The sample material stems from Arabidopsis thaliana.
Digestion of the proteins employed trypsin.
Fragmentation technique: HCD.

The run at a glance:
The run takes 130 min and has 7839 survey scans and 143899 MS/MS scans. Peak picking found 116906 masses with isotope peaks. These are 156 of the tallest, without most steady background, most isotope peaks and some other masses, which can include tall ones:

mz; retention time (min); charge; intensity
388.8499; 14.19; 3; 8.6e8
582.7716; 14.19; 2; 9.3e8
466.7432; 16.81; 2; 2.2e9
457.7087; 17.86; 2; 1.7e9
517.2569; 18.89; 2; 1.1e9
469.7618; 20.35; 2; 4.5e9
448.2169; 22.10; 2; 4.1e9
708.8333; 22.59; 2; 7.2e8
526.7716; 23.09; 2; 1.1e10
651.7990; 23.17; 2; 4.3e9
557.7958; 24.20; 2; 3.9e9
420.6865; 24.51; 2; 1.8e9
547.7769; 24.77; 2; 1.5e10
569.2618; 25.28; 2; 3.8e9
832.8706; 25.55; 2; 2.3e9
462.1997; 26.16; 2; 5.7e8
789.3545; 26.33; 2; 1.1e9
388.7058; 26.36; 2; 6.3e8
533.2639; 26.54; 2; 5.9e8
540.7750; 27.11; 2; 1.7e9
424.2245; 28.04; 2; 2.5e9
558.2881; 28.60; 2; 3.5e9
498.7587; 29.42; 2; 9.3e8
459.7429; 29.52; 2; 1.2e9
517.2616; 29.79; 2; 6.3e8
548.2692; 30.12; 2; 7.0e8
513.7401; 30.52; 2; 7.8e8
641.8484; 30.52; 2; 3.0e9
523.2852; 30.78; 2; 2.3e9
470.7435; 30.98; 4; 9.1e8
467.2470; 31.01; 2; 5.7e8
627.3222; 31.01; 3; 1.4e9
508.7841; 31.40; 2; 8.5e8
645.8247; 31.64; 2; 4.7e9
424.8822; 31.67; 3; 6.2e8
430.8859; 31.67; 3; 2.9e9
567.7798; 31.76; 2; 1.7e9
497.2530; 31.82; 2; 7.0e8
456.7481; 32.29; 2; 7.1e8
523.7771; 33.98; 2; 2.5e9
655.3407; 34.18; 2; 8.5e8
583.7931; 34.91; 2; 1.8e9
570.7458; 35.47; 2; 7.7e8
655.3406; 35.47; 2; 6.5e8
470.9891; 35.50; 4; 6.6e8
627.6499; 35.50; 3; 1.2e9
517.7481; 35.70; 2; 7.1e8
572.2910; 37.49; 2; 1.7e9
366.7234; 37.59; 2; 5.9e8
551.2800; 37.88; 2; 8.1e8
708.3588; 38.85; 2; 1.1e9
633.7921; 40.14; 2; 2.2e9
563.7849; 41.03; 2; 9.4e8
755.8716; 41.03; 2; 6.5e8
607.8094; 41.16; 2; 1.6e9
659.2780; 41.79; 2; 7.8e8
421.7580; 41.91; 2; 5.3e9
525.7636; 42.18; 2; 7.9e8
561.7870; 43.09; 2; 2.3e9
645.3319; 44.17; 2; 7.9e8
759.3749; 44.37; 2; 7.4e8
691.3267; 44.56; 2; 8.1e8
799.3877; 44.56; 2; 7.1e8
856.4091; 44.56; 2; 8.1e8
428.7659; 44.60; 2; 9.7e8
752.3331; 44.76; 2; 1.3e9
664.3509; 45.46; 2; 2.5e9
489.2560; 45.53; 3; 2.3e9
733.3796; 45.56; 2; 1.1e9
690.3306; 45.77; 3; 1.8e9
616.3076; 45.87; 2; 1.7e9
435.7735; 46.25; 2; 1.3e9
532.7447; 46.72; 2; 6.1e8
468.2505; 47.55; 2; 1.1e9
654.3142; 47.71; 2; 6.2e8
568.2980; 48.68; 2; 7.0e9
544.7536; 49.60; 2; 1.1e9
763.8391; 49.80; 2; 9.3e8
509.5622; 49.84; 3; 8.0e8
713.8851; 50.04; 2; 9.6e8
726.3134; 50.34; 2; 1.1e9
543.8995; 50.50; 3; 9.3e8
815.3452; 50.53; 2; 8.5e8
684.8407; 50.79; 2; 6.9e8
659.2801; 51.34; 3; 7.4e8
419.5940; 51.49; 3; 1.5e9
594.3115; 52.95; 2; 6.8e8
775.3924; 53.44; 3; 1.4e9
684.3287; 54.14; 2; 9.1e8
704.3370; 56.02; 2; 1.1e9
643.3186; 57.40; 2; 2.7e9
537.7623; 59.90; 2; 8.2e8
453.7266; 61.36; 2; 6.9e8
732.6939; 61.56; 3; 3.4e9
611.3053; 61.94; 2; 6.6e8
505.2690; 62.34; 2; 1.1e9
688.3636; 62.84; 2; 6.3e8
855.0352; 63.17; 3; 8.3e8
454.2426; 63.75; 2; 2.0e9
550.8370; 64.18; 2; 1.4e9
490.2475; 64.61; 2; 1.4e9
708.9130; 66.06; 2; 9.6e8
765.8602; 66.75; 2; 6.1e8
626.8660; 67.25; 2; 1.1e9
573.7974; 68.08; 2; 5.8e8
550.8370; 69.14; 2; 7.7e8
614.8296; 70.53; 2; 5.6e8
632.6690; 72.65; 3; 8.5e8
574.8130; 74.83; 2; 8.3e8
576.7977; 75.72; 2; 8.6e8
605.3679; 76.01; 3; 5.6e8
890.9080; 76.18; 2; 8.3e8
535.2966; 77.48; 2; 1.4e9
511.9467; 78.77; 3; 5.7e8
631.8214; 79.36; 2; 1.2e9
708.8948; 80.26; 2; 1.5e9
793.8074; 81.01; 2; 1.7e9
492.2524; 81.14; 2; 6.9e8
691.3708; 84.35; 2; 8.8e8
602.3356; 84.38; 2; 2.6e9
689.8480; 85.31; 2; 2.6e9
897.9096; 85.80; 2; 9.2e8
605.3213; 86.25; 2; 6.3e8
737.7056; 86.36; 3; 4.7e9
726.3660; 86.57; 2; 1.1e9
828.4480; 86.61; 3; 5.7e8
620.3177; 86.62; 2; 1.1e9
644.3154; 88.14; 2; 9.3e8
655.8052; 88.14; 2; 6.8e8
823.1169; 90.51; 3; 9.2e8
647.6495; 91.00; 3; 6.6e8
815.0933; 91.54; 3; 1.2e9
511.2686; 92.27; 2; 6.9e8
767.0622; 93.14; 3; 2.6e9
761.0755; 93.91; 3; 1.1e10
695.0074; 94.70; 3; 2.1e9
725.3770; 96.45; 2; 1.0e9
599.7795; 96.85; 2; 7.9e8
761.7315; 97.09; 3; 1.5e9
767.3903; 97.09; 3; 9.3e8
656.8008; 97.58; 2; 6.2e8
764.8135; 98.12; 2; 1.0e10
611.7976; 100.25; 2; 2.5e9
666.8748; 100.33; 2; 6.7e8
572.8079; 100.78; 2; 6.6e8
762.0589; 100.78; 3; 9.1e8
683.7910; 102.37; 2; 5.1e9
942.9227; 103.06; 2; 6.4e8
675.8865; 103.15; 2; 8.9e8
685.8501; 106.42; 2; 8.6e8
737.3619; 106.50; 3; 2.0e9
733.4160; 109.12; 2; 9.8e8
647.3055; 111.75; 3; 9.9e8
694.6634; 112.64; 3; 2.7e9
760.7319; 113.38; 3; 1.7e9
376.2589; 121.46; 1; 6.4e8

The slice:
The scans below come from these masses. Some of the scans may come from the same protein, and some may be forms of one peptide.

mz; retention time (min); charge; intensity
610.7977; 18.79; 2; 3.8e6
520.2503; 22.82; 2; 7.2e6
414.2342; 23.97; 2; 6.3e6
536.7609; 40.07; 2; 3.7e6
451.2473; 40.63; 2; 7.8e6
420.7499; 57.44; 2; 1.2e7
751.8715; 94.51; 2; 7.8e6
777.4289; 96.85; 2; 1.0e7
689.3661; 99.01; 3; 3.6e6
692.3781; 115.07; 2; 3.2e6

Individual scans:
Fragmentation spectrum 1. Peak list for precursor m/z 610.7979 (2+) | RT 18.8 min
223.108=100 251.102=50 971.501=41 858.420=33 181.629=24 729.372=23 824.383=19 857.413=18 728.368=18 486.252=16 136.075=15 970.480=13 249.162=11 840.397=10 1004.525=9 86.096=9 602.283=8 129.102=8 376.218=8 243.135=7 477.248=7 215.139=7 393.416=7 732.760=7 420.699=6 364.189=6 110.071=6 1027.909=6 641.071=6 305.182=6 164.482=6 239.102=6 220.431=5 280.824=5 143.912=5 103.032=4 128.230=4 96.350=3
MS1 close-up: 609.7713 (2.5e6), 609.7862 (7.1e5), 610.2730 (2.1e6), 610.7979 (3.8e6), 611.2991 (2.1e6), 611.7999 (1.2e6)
Identified fragments: imm(L/I) at 86.10; imm(H) at 110.07; y1-H2O at 129.10; imm(Y) at 136.08; LE-CO internal at 215.14; a2 at 223.11; LE internal at 243.14; b2 at 251.10; y3 at 305.18; b3 at 364.19; y4 at 376.22; y8-NH3^2+ at 420.70; precursor-NH3^2+ at 602.28; y7 at 728.37; y8-NH3 at 840.40; y8 at 857.41; y9 at 970.48
Likeliest peptide: SYLETNHATGK [secure]
Protein: NADPH-dependent alkenal/one oxidoreductase, chloroplastic (AOR, Q9ZUC1)

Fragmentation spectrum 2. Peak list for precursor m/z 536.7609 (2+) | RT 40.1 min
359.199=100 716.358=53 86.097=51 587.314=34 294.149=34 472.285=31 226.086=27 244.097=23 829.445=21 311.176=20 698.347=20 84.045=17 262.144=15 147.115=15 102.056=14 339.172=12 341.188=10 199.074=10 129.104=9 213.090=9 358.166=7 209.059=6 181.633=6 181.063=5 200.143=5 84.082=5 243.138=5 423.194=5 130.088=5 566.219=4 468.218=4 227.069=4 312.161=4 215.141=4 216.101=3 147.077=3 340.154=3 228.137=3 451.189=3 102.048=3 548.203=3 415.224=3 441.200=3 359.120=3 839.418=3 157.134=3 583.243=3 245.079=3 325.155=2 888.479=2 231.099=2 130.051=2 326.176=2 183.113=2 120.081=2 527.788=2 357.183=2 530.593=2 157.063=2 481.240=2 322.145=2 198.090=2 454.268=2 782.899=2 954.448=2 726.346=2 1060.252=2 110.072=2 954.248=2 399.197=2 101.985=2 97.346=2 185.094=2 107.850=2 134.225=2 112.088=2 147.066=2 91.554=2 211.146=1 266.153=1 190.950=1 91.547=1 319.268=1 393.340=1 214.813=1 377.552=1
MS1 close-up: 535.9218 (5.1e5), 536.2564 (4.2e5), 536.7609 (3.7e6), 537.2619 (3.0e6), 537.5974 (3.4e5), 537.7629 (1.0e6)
Identified fragments: imm(E-H2O) at 84.05; imm(K-NH3) at 84.08; imm(L/I) at 86.10; a1 at 102.06; y1-H2O at 129.10; y1-NH3 at 130.09; y1 at 147.12; PD-CO internal at 185.09; NI-CO internal at 200.14; LP internal at 211.15; PD internal at 213.09; IE-CO internal at 215.14; a2 at 216.10; b2-H2O at 226.09; b2-NH3 at 227.07; NI internal at 228.14; IE internal at 243.14; b2 at 244.10; ED internal at 245.08; y2 at 262.14; DLP internal at 326.18; b3-H2O at 339.17; b3-NH3 at 340.15; y3-H2O at 341.19; b3 at 357.18; IED internal at 358.17; y3 at 359.20; y7^2+ at 415.22; b4-H2O at 468.22; y4 at 472.29; b5-H2O at 583.24; y5 at 587.31; y6-H2O at 698.35; y6 at 716.36; y7 at 829.45
Likeliest peptide: ENIEDLPDK [secure]
Protein: NADPH-dependent alkenal/one oxidoreductase, chloroplastic (AOR, Q9ZUC1)

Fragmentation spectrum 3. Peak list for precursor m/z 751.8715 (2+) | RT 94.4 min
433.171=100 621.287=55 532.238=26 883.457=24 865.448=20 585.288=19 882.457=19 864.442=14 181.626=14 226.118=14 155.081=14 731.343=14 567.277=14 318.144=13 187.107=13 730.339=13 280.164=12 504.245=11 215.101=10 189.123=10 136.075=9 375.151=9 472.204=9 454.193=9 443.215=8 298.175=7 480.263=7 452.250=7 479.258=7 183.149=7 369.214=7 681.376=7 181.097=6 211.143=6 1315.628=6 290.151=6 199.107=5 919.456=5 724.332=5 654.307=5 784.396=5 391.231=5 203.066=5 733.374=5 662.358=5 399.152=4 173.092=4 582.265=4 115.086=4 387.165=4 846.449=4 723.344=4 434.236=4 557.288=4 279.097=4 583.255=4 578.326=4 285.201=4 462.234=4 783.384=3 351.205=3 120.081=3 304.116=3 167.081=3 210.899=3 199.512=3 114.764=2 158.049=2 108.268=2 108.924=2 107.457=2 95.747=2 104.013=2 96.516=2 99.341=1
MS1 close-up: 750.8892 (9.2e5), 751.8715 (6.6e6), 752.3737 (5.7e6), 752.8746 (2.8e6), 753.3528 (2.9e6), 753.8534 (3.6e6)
Identified fragments: imm(Y) at 136.08; b2-H2O at 155.08; b2 at 173.09; y2 at 189.12; SPL-H2O internal at 280.16; SPL internal at 298.18; TDS internal at 304.12; PGY internal at 318.14; b4 at 375.15; PGYD internal at 433.17; PTVPG internal at 452.25; b5-H2O at 454.19; b5 at 472.20; PGYDV internal at 532.24; a6 at 557.29; b6-H2O at 567.28; b6 at 585.29; y6 at 621.29; b8 at 783.38; b9-H2O at 864.44; b9 at 882.46
Likeliest peptide: ATDSPLPTVPGYDVA [secure]
Protein: NADPH-dependent alkenal/one oxidoreductase, chloroplastic (AOR, Q9ZUC1)

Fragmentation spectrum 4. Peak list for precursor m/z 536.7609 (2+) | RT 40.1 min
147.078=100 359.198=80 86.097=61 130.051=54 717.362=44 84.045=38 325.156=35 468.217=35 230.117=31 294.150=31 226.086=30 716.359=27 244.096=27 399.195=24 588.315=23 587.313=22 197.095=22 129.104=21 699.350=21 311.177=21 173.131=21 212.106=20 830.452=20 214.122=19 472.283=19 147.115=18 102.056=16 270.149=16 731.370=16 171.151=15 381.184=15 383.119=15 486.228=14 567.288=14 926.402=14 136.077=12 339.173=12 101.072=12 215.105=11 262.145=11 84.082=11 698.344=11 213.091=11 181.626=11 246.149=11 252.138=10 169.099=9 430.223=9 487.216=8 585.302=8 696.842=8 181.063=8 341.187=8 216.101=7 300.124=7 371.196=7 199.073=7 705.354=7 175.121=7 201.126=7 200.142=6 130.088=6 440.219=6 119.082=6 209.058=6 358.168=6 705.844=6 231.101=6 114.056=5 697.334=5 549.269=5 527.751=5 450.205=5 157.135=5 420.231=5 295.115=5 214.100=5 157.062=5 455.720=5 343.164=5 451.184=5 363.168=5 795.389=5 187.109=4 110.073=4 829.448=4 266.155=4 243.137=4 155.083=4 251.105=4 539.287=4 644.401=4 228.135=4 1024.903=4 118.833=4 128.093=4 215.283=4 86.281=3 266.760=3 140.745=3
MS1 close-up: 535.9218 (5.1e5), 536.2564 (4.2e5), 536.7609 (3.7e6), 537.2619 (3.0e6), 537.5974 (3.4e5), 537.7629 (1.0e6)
The same precursor as scan 2 and at about the same time. Recurring here: that scan's b2, y1, y2, y3, y4, y5, y6 and y7.
Identified fragments: imm(E-H2O) at 84.05; imm(K-NH3) at 84.08; imm(L/I) at 86.10; a1 at 102.06; y1-H2O at 129.10; y1-NH3 at 130.09; y1 at 147.12; a2 at 216.10; b2-H2O at 226.09; y4-NH3^2+ at 228.14; b2 at 244.10; y2 at 262.15; b3-H2O at 339.17; y3-H2O at 341.19; IED internal at 358.17; y3 at 359.20; b4-H2O at 468.22; y4 at 472.28; b4 at 486.23; y5 at 587.31; y6-H2O at 698.34; y6 at 716.36; y7 at 829.45
Likeliest peptide: ENIEDLPDK [secure]
Protein: NADPH-dependent alkenal/one oxidoreductase, chloroplastic (AOR, Q9ZUC1)

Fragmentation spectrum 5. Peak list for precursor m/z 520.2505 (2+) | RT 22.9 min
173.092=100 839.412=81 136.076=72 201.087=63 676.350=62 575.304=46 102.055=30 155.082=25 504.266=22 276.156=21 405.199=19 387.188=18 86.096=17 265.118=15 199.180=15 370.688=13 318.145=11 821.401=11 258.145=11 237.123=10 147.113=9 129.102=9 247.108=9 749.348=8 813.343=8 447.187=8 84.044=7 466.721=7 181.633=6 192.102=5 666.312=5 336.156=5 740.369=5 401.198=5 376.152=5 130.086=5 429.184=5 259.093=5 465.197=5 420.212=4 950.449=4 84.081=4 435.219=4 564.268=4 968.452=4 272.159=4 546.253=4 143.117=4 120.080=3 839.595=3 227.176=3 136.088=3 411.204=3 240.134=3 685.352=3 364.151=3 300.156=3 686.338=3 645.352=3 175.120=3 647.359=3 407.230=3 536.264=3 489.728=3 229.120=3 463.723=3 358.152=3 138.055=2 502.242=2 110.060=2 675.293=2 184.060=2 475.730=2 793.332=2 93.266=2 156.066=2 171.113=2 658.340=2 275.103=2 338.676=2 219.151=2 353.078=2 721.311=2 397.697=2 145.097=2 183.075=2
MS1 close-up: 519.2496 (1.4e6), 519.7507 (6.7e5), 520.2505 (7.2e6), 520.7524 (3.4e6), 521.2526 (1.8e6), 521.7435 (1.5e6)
Identified fragments: imm(E-H2O) at 84.04; imm(K-NH3) at 84.08; imm(E) at 102.06; y1-H2O at 129.10; y1-NH3 at 130.09; imm(Y) at 136.08; AV-CO internal at 143.12; y1 at 147.11; AV internal at 171.11; a2 at 173.09; b2-H2O at 183.08; b2 at 201.09; VE internal at 229.12; YT-CO internal at 237.12; YT-H2O internal at 247.11; y2-H2O at 258.15; EE internal at 259.09; YT internal at 265.12; TAV internal at 272.16; y2 at 276.16; AVE internal at 300.16; a3 at 336.16; y6^2+ at 338.68; b3 at 364.15; y3-H2O at 387.19; y3 at 405.20; y7-H2O^2+ at 411.20; y7^2+ at 420.21; b4-H2O at 447.19; b4 at 465.20; y8-H2O^2+ at 475.73; y4 at 504.27; y5 at 575.30; y6-H2O at 658.34; y6 at 676.35; y7-H2O at 821.40; y7 at 839.41; y8-H2O at 950.45; y8 at 968.45
Likeliest peptide: AEYTAVEEK [secure]
Protein: NADPH-dependent alkenal/one oxidoreductase, chloroplastic (AOR, Q9ZUC1)

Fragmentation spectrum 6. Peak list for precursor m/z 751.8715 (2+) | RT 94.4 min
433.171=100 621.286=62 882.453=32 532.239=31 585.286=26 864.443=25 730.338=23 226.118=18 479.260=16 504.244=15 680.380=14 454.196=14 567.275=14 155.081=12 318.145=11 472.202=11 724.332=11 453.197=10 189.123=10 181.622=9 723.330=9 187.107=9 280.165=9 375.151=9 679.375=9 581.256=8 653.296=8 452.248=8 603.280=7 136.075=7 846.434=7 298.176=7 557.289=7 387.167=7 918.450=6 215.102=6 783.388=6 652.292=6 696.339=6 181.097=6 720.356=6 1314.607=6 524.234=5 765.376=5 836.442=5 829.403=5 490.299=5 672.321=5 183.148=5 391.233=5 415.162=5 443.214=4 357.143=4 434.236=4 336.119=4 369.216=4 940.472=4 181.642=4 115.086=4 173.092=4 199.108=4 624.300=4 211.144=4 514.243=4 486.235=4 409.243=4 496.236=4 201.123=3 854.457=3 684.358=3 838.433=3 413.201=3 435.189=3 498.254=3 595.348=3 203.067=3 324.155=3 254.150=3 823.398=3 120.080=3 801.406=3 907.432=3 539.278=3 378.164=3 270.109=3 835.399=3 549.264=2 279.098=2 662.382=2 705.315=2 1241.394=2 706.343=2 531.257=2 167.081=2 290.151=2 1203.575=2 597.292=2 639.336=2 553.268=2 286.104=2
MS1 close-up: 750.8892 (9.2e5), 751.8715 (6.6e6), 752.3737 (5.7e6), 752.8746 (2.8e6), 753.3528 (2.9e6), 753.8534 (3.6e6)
Same precursor as scan 3 and at about the same time. The peaks in common include that scan's b2, b4, b5, b6, b8, b9, y2 and y6.
Identified fragments: imm(Y) at 136.08; b2-H2O at 155.08; b2 at 173.09; y2 at 189.12; VPG internal at 254.15; b3-H2O at 270.11; SPL-H2O internal at 280.17; SPL internal at 298.18; PGY internal at 318.15; GYD internal at 336.12; b4-H2O at 357.14; b4 at 375.15; YDV internal at 378.16; PLPT internal at 409.24; DSPL internal at 413.20; PGYD internal at 433.17; GYDV internal at 435.19; PTVPG internal at 452.25; b5-H2O at 454.20; b5 at 472.20; y5 at 524.23; PGYDV internal at 532.24; a6 at 557.29; b6-H2O at 567.28; b6 at 585.29; y6-H2O at 603.28; y6 at 621.29; y7 at 720.36; b8-H2O at 765.38; b8 at 783.39; a9 at 854.46; b9-H2O at 864.44; b9 at 882.45; y9 at 918.45; b13 at 1314.61
Likeliest peptide: ATDSPLPTVPGYDVA [secure]
Protein: NADPH-dependent alkenal/one oxidoreductase, chloroplastic (AOR, Q9ZUC1)

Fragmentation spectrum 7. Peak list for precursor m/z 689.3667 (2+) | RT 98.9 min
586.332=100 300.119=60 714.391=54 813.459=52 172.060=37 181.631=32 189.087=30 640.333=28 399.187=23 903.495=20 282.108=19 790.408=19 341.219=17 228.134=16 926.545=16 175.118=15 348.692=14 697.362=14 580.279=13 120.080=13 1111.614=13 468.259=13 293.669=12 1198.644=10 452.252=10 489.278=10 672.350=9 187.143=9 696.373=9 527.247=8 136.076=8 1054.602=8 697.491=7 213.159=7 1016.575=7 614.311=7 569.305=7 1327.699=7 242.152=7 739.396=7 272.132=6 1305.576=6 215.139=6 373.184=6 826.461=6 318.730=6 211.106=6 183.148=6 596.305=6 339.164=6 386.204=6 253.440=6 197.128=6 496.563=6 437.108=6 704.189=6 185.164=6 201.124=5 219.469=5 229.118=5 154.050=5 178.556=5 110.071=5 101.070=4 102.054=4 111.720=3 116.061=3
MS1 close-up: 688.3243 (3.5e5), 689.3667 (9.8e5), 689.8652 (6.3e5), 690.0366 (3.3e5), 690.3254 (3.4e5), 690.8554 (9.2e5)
Identified fragments: nothing assigned
Likeliest peptide: unknown

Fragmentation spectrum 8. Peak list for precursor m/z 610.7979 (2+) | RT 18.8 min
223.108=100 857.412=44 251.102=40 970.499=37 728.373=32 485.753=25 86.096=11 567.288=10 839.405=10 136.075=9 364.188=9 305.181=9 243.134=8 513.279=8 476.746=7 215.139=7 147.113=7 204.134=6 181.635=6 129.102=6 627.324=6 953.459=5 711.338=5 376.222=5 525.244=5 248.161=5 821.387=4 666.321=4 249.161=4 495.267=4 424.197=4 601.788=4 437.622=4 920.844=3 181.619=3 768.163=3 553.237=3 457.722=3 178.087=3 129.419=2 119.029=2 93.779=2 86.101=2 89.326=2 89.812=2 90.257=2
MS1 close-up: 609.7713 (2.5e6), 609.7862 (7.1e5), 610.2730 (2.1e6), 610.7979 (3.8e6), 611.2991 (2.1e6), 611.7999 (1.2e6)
Same precursor as scan 1 and at about the same time. Shared peaks include scan 1's b2, b3, y3, y4, y7, y8 and y9.
Identified fragments: imm(L/I) at 86.10; y1-H2O at 129.10; imm(Y) at 136.08; y1 at 147.11; y2 at 204.13; LE-CO internal at 215.14; a2 at 223.11; LE internal at 243.13; b2 at 251.10; y3 at 305.18; b3 at 364.19; y4 at 376.22; TNHA internal at 424.20; y9-H2O^2+ at 476.75; y9^2+ at 485.75; y5-H2O at 495.27; y5 at 513.28; y10^2+ at 567.29; precursor-H2O^2+ at 601.79; y6 at 627.32; y7-NH3 at 711.34; y7 at 728.37; y8-H2O at 839.41; y8 at 857.41; y9-NH3 at 953.46; y9 at 970.50
Likeliest peptide: SYLETNHATGK [secure]
Protein: NADPH-dependent alkenal/one oxidoreductase, chloroplastic (AOR, Q9ZUC1)

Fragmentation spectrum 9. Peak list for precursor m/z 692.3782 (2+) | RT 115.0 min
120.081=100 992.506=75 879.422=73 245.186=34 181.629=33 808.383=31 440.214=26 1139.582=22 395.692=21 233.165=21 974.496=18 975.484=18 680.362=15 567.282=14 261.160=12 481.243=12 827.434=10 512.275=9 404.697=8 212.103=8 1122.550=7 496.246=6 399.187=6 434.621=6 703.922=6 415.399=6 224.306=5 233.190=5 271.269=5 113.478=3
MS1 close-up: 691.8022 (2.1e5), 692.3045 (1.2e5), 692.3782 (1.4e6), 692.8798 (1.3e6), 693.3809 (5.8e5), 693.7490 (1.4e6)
Identified fragments: imm(F) at 120.08; b2 at 212.10; LF-CO internal at 233.17; y2 at 245.19; LF internal at 261.16; APTE internal at 399.19; b5 at 481.24; PTEAL internal at 512.28; PAPTEA internal at 567.28; b8 at 808.38; b9 at 879.42; b10-H2O at 974.50; b10-NH3 at 975.48; b10 at 992.51; b11-NH3 at 1122.55; b11 at 1139.58
Likeliest peptide: NPTPAPTEALFLL [secure]
Protein: Probable plastid-lipid-associated protein 2, chloroplastic (PAP2, O49629)

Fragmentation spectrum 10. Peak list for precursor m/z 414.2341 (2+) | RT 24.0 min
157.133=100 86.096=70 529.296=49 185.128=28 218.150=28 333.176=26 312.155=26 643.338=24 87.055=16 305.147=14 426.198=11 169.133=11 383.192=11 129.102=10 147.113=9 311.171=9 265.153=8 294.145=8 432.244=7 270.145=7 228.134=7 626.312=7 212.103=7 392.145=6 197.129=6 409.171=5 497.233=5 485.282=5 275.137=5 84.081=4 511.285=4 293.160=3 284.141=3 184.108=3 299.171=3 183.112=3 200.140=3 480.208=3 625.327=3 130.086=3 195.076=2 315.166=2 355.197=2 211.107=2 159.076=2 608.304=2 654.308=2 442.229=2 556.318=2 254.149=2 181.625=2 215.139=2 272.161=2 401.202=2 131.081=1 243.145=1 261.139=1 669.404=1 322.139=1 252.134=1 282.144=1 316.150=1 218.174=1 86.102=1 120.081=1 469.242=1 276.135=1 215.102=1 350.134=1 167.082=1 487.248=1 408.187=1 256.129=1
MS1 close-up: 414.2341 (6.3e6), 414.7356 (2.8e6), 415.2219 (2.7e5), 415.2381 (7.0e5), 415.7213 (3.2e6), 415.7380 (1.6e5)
Identified fragments: imm(K-NH3) at 84.08; imm(L/I) at 86.10; imm(N) at 87.06; y1-H2O at 129.10; y1-NH3 at 130.09; y1 at 147.11; a2 at 157.13; PV-CO internal at 169.13; NP-CO internal at 184.11; b2 at 185.13; PV internal at 197.13; y2-H2O at 200.14; NP internal at 212.10; VD internal at 215.10; y2 at 218.15; LN internal at 228.13; y5^2+ at 265.15; b3-NH3 at 282.14; b3 at 299.17; NPV internal at 311.17; PVD internal at 312.16; y3-H2O at 315.17; y3-NH3 at 316.15; y3 at 333.18; PVDA internal at 383.19; NPVD internal at 426.20; y4 at 432.24; y5-H2O at 511.29; y5 at 529.30; y6-H2O at 625.33; y6-NH3 at 626.31; y6 at 643.34
Likeliest peptide: ALNPVDAK [secure]
Protein: NADPH-dependent alkenal/one oxidoreductase, chloroplastic (AOR, Q9ZUC1)

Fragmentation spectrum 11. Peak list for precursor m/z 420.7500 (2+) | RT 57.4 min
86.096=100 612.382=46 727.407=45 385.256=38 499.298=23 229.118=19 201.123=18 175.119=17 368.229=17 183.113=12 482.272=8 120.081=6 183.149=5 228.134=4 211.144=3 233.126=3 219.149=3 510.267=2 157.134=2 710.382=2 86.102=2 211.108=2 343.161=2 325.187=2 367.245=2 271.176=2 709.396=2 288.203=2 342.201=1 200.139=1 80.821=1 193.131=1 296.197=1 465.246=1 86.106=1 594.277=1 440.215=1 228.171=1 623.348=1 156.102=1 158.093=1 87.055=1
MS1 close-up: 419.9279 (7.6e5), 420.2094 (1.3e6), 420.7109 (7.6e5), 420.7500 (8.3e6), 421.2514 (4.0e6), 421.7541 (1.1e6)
Identified fragments: imm(L/I) at 86.10; imm(N) at 87.06; y1-NH3 at 158.09; y1 at 175.12; PI-CO internal at 183.15; LN-CO internal at 200.14; a2 at 201.12; b2-H2O at 211.11; PI internal at 211.14; LN internal at 228.13; b2 at 229.12; y2-NH3 at 271.18; y2 at 288.20; LNP internal at 325.19; b3 at 342.20; DLN internal at 343.16; y3-H2O at 367.25; y3-NH3 at 368.23; y3 at 385.26; DLNP internal at 440.22; y4-NH3 at 482.27; y4 at 499.30; y5 at 612.38; y6-H2O at 709.40; y6-NH3 at 710.38; y6 at 727.41
Likeliest peptide: IDLNPIR [favoured] or LDINPLR [outside chance]
Protein: Probable plastid-lipid-associated protein 2, chloroplastic (PAP2, O49629) (or a close relative)

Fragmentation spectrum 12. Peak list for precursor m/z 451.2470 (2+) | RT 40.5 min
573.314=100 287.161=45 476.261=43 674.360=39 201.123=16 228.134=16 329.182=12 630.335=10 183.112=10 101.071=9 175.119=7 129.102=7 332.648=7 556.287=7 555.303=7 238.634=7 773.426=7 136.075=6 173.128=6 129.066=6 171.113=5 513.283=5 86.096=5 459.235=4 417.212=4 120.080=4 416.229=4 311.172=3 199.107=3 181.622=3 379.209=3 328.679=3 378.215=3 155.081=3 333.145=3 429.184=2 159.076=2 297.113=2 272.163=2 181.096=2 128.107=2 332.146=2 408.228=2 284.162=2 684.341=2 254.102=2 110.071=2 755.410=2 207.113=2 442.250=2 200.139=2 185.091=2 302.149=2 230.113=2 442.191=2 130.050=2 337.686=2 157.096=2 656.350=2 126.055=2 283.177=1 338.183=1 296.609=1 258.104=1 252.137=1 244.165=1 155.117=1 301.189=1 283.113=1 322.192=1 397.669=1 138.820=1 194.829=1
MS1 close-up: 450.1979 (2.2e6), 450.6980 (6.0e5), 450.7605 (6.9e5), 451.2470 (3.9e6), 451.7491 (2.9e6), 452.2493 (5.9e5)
Identified fragments: a2 at 101.07; imm(F) at 120.08; b2 at 129.07; PG internal at 155.08; AV internal at 171.11; VT-CO internal at 173.13; y1 at 175.12; TP-H2O internal at 181.10; VT-H2O internal at 183.11; TP internal at 199.11; a3 at 200.14; VT internal at 201.12; b3 at 228.13; y4^2+ at 238.63; AVT internal at 272.16; y5^2+ at 287.16; a4 at 301.19; PGF internal at 302.15; b4-H2O at 311.17; y6-H2O^2+ at 328.68; b4 at 329.18; y6^2+ at 337.69; y7-H2O^2+ at 378.22; y3 at 379.21; b5-H2O at 408.23; y4-NH3 at 459.24; y4 at 476.26; y5-NH3 at 556.29; y5 at 573.31; y6-H2O at 656.35; y6 at 674.36; y7 at 773.43
Likeliest peptide: GAVTPPGFR [secure]
Protein: NADPH-dependent alkenal/one oxidoreductase, chloroplastic (AOR, Q9ZUC1)

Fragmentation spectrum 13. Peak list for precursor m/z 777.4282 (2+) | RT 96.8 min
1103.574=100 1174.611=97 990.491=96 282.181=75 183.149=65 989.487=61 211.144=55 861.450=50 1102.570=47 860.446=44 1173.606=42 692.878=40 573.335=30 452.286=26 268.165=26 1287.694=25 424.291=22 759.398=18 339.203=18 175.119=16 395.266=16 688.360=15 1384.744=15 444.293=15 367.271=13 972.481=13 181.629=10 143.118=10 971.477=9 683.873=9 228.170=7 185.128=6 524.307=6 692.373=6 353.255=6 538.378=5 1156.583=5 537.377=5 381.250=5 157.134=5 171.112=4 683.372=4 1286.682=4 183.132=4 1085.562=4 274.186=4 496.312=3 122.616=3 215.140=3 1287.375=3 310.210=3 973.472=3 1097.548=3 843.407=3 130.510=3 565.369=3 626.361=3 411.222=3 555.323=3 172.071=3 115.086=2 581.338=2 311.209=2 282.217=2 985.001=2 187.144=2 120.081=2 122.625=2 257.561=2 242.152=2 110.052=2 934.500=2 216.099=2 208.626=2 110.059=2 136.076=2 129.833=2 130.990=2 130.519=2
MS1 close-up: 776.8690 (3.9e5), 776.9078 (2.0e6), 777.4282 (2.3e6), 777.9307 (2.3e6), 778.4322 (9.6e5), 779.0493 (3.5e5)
Identified fragments: a2 at 143.12; b2 at 171.11; y1 at 175.12; b3 at 268.17; y2 at 274.19; PLA internal at 282.18; a4 at 353.26; b4 at 381.25; LPLA internal at 395.27; a5 at 424.29; y4 at 444.29; b5 at 452.29; PLAIE internal at 524.31; a6 at 537.38; y5-H2O at 555.32; b6 at 565.37; y5 at 573.34; y13-H2O^2+ at 683.37; y6 at 688.36; y13^2+ at 692.37; y7 at 759.40; y8 at 860.45; y9-H2O at 971.48; y9 at 989.49; y10 at 1102.57; y11-NH3 at 1156.58; y11 at 1173.61; y12 at 1286.68
Likeliest peptide: GLPLAIETADEGLVR [secure]
Protein: NADPH-dependent alkenal/one oxidoreductase, chloroplastic (AOR, Q9ZUC1)

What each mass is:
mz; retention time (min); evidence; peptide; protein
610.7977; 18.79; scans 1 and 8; SYLETNHATGK; AOR
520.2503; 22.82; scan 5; AEYTAVEEK; AOR
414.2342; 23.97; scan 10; ALNPVDAK; AOR
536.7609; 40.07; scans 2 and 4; ENIEDLPDK; AOR
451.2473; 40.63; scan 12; GAVTPPGFR; AOR
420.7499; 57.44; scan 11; IDLNPIR (I or L uncertain); PAP2 (or a close relative)
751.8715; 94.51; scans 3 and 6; ATDSPLPTVPGYDVA; AOR
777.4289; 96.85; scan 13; GLPLAIETADEGLVR; AOR
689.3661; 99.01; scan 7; unknown; -
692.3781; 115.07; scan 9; NPTPAPTEALFLL; PAP2

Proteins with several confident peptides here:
- Scans 1, 2, 3, 4, 5, 6, 8, 10, 12 and 13: 7 peptides of NADPH-dependent alkenal/one oxidoreductase, chloroplastic (AOR, Q9ZUC1). These scans cover residues 116-123, 131-145, 183-191, 207-221, 282-290, 319-327 and 369-379 of its 386 residues.
- Scans 9 and 11: 2 peptides of Probable plastid-lipid-associated protein 2, chloroplastic (PAP2, O49629). These scans cover residues 122-134 and 236-242 of its 310 residues. 1 of the peptides could also come from a close relative.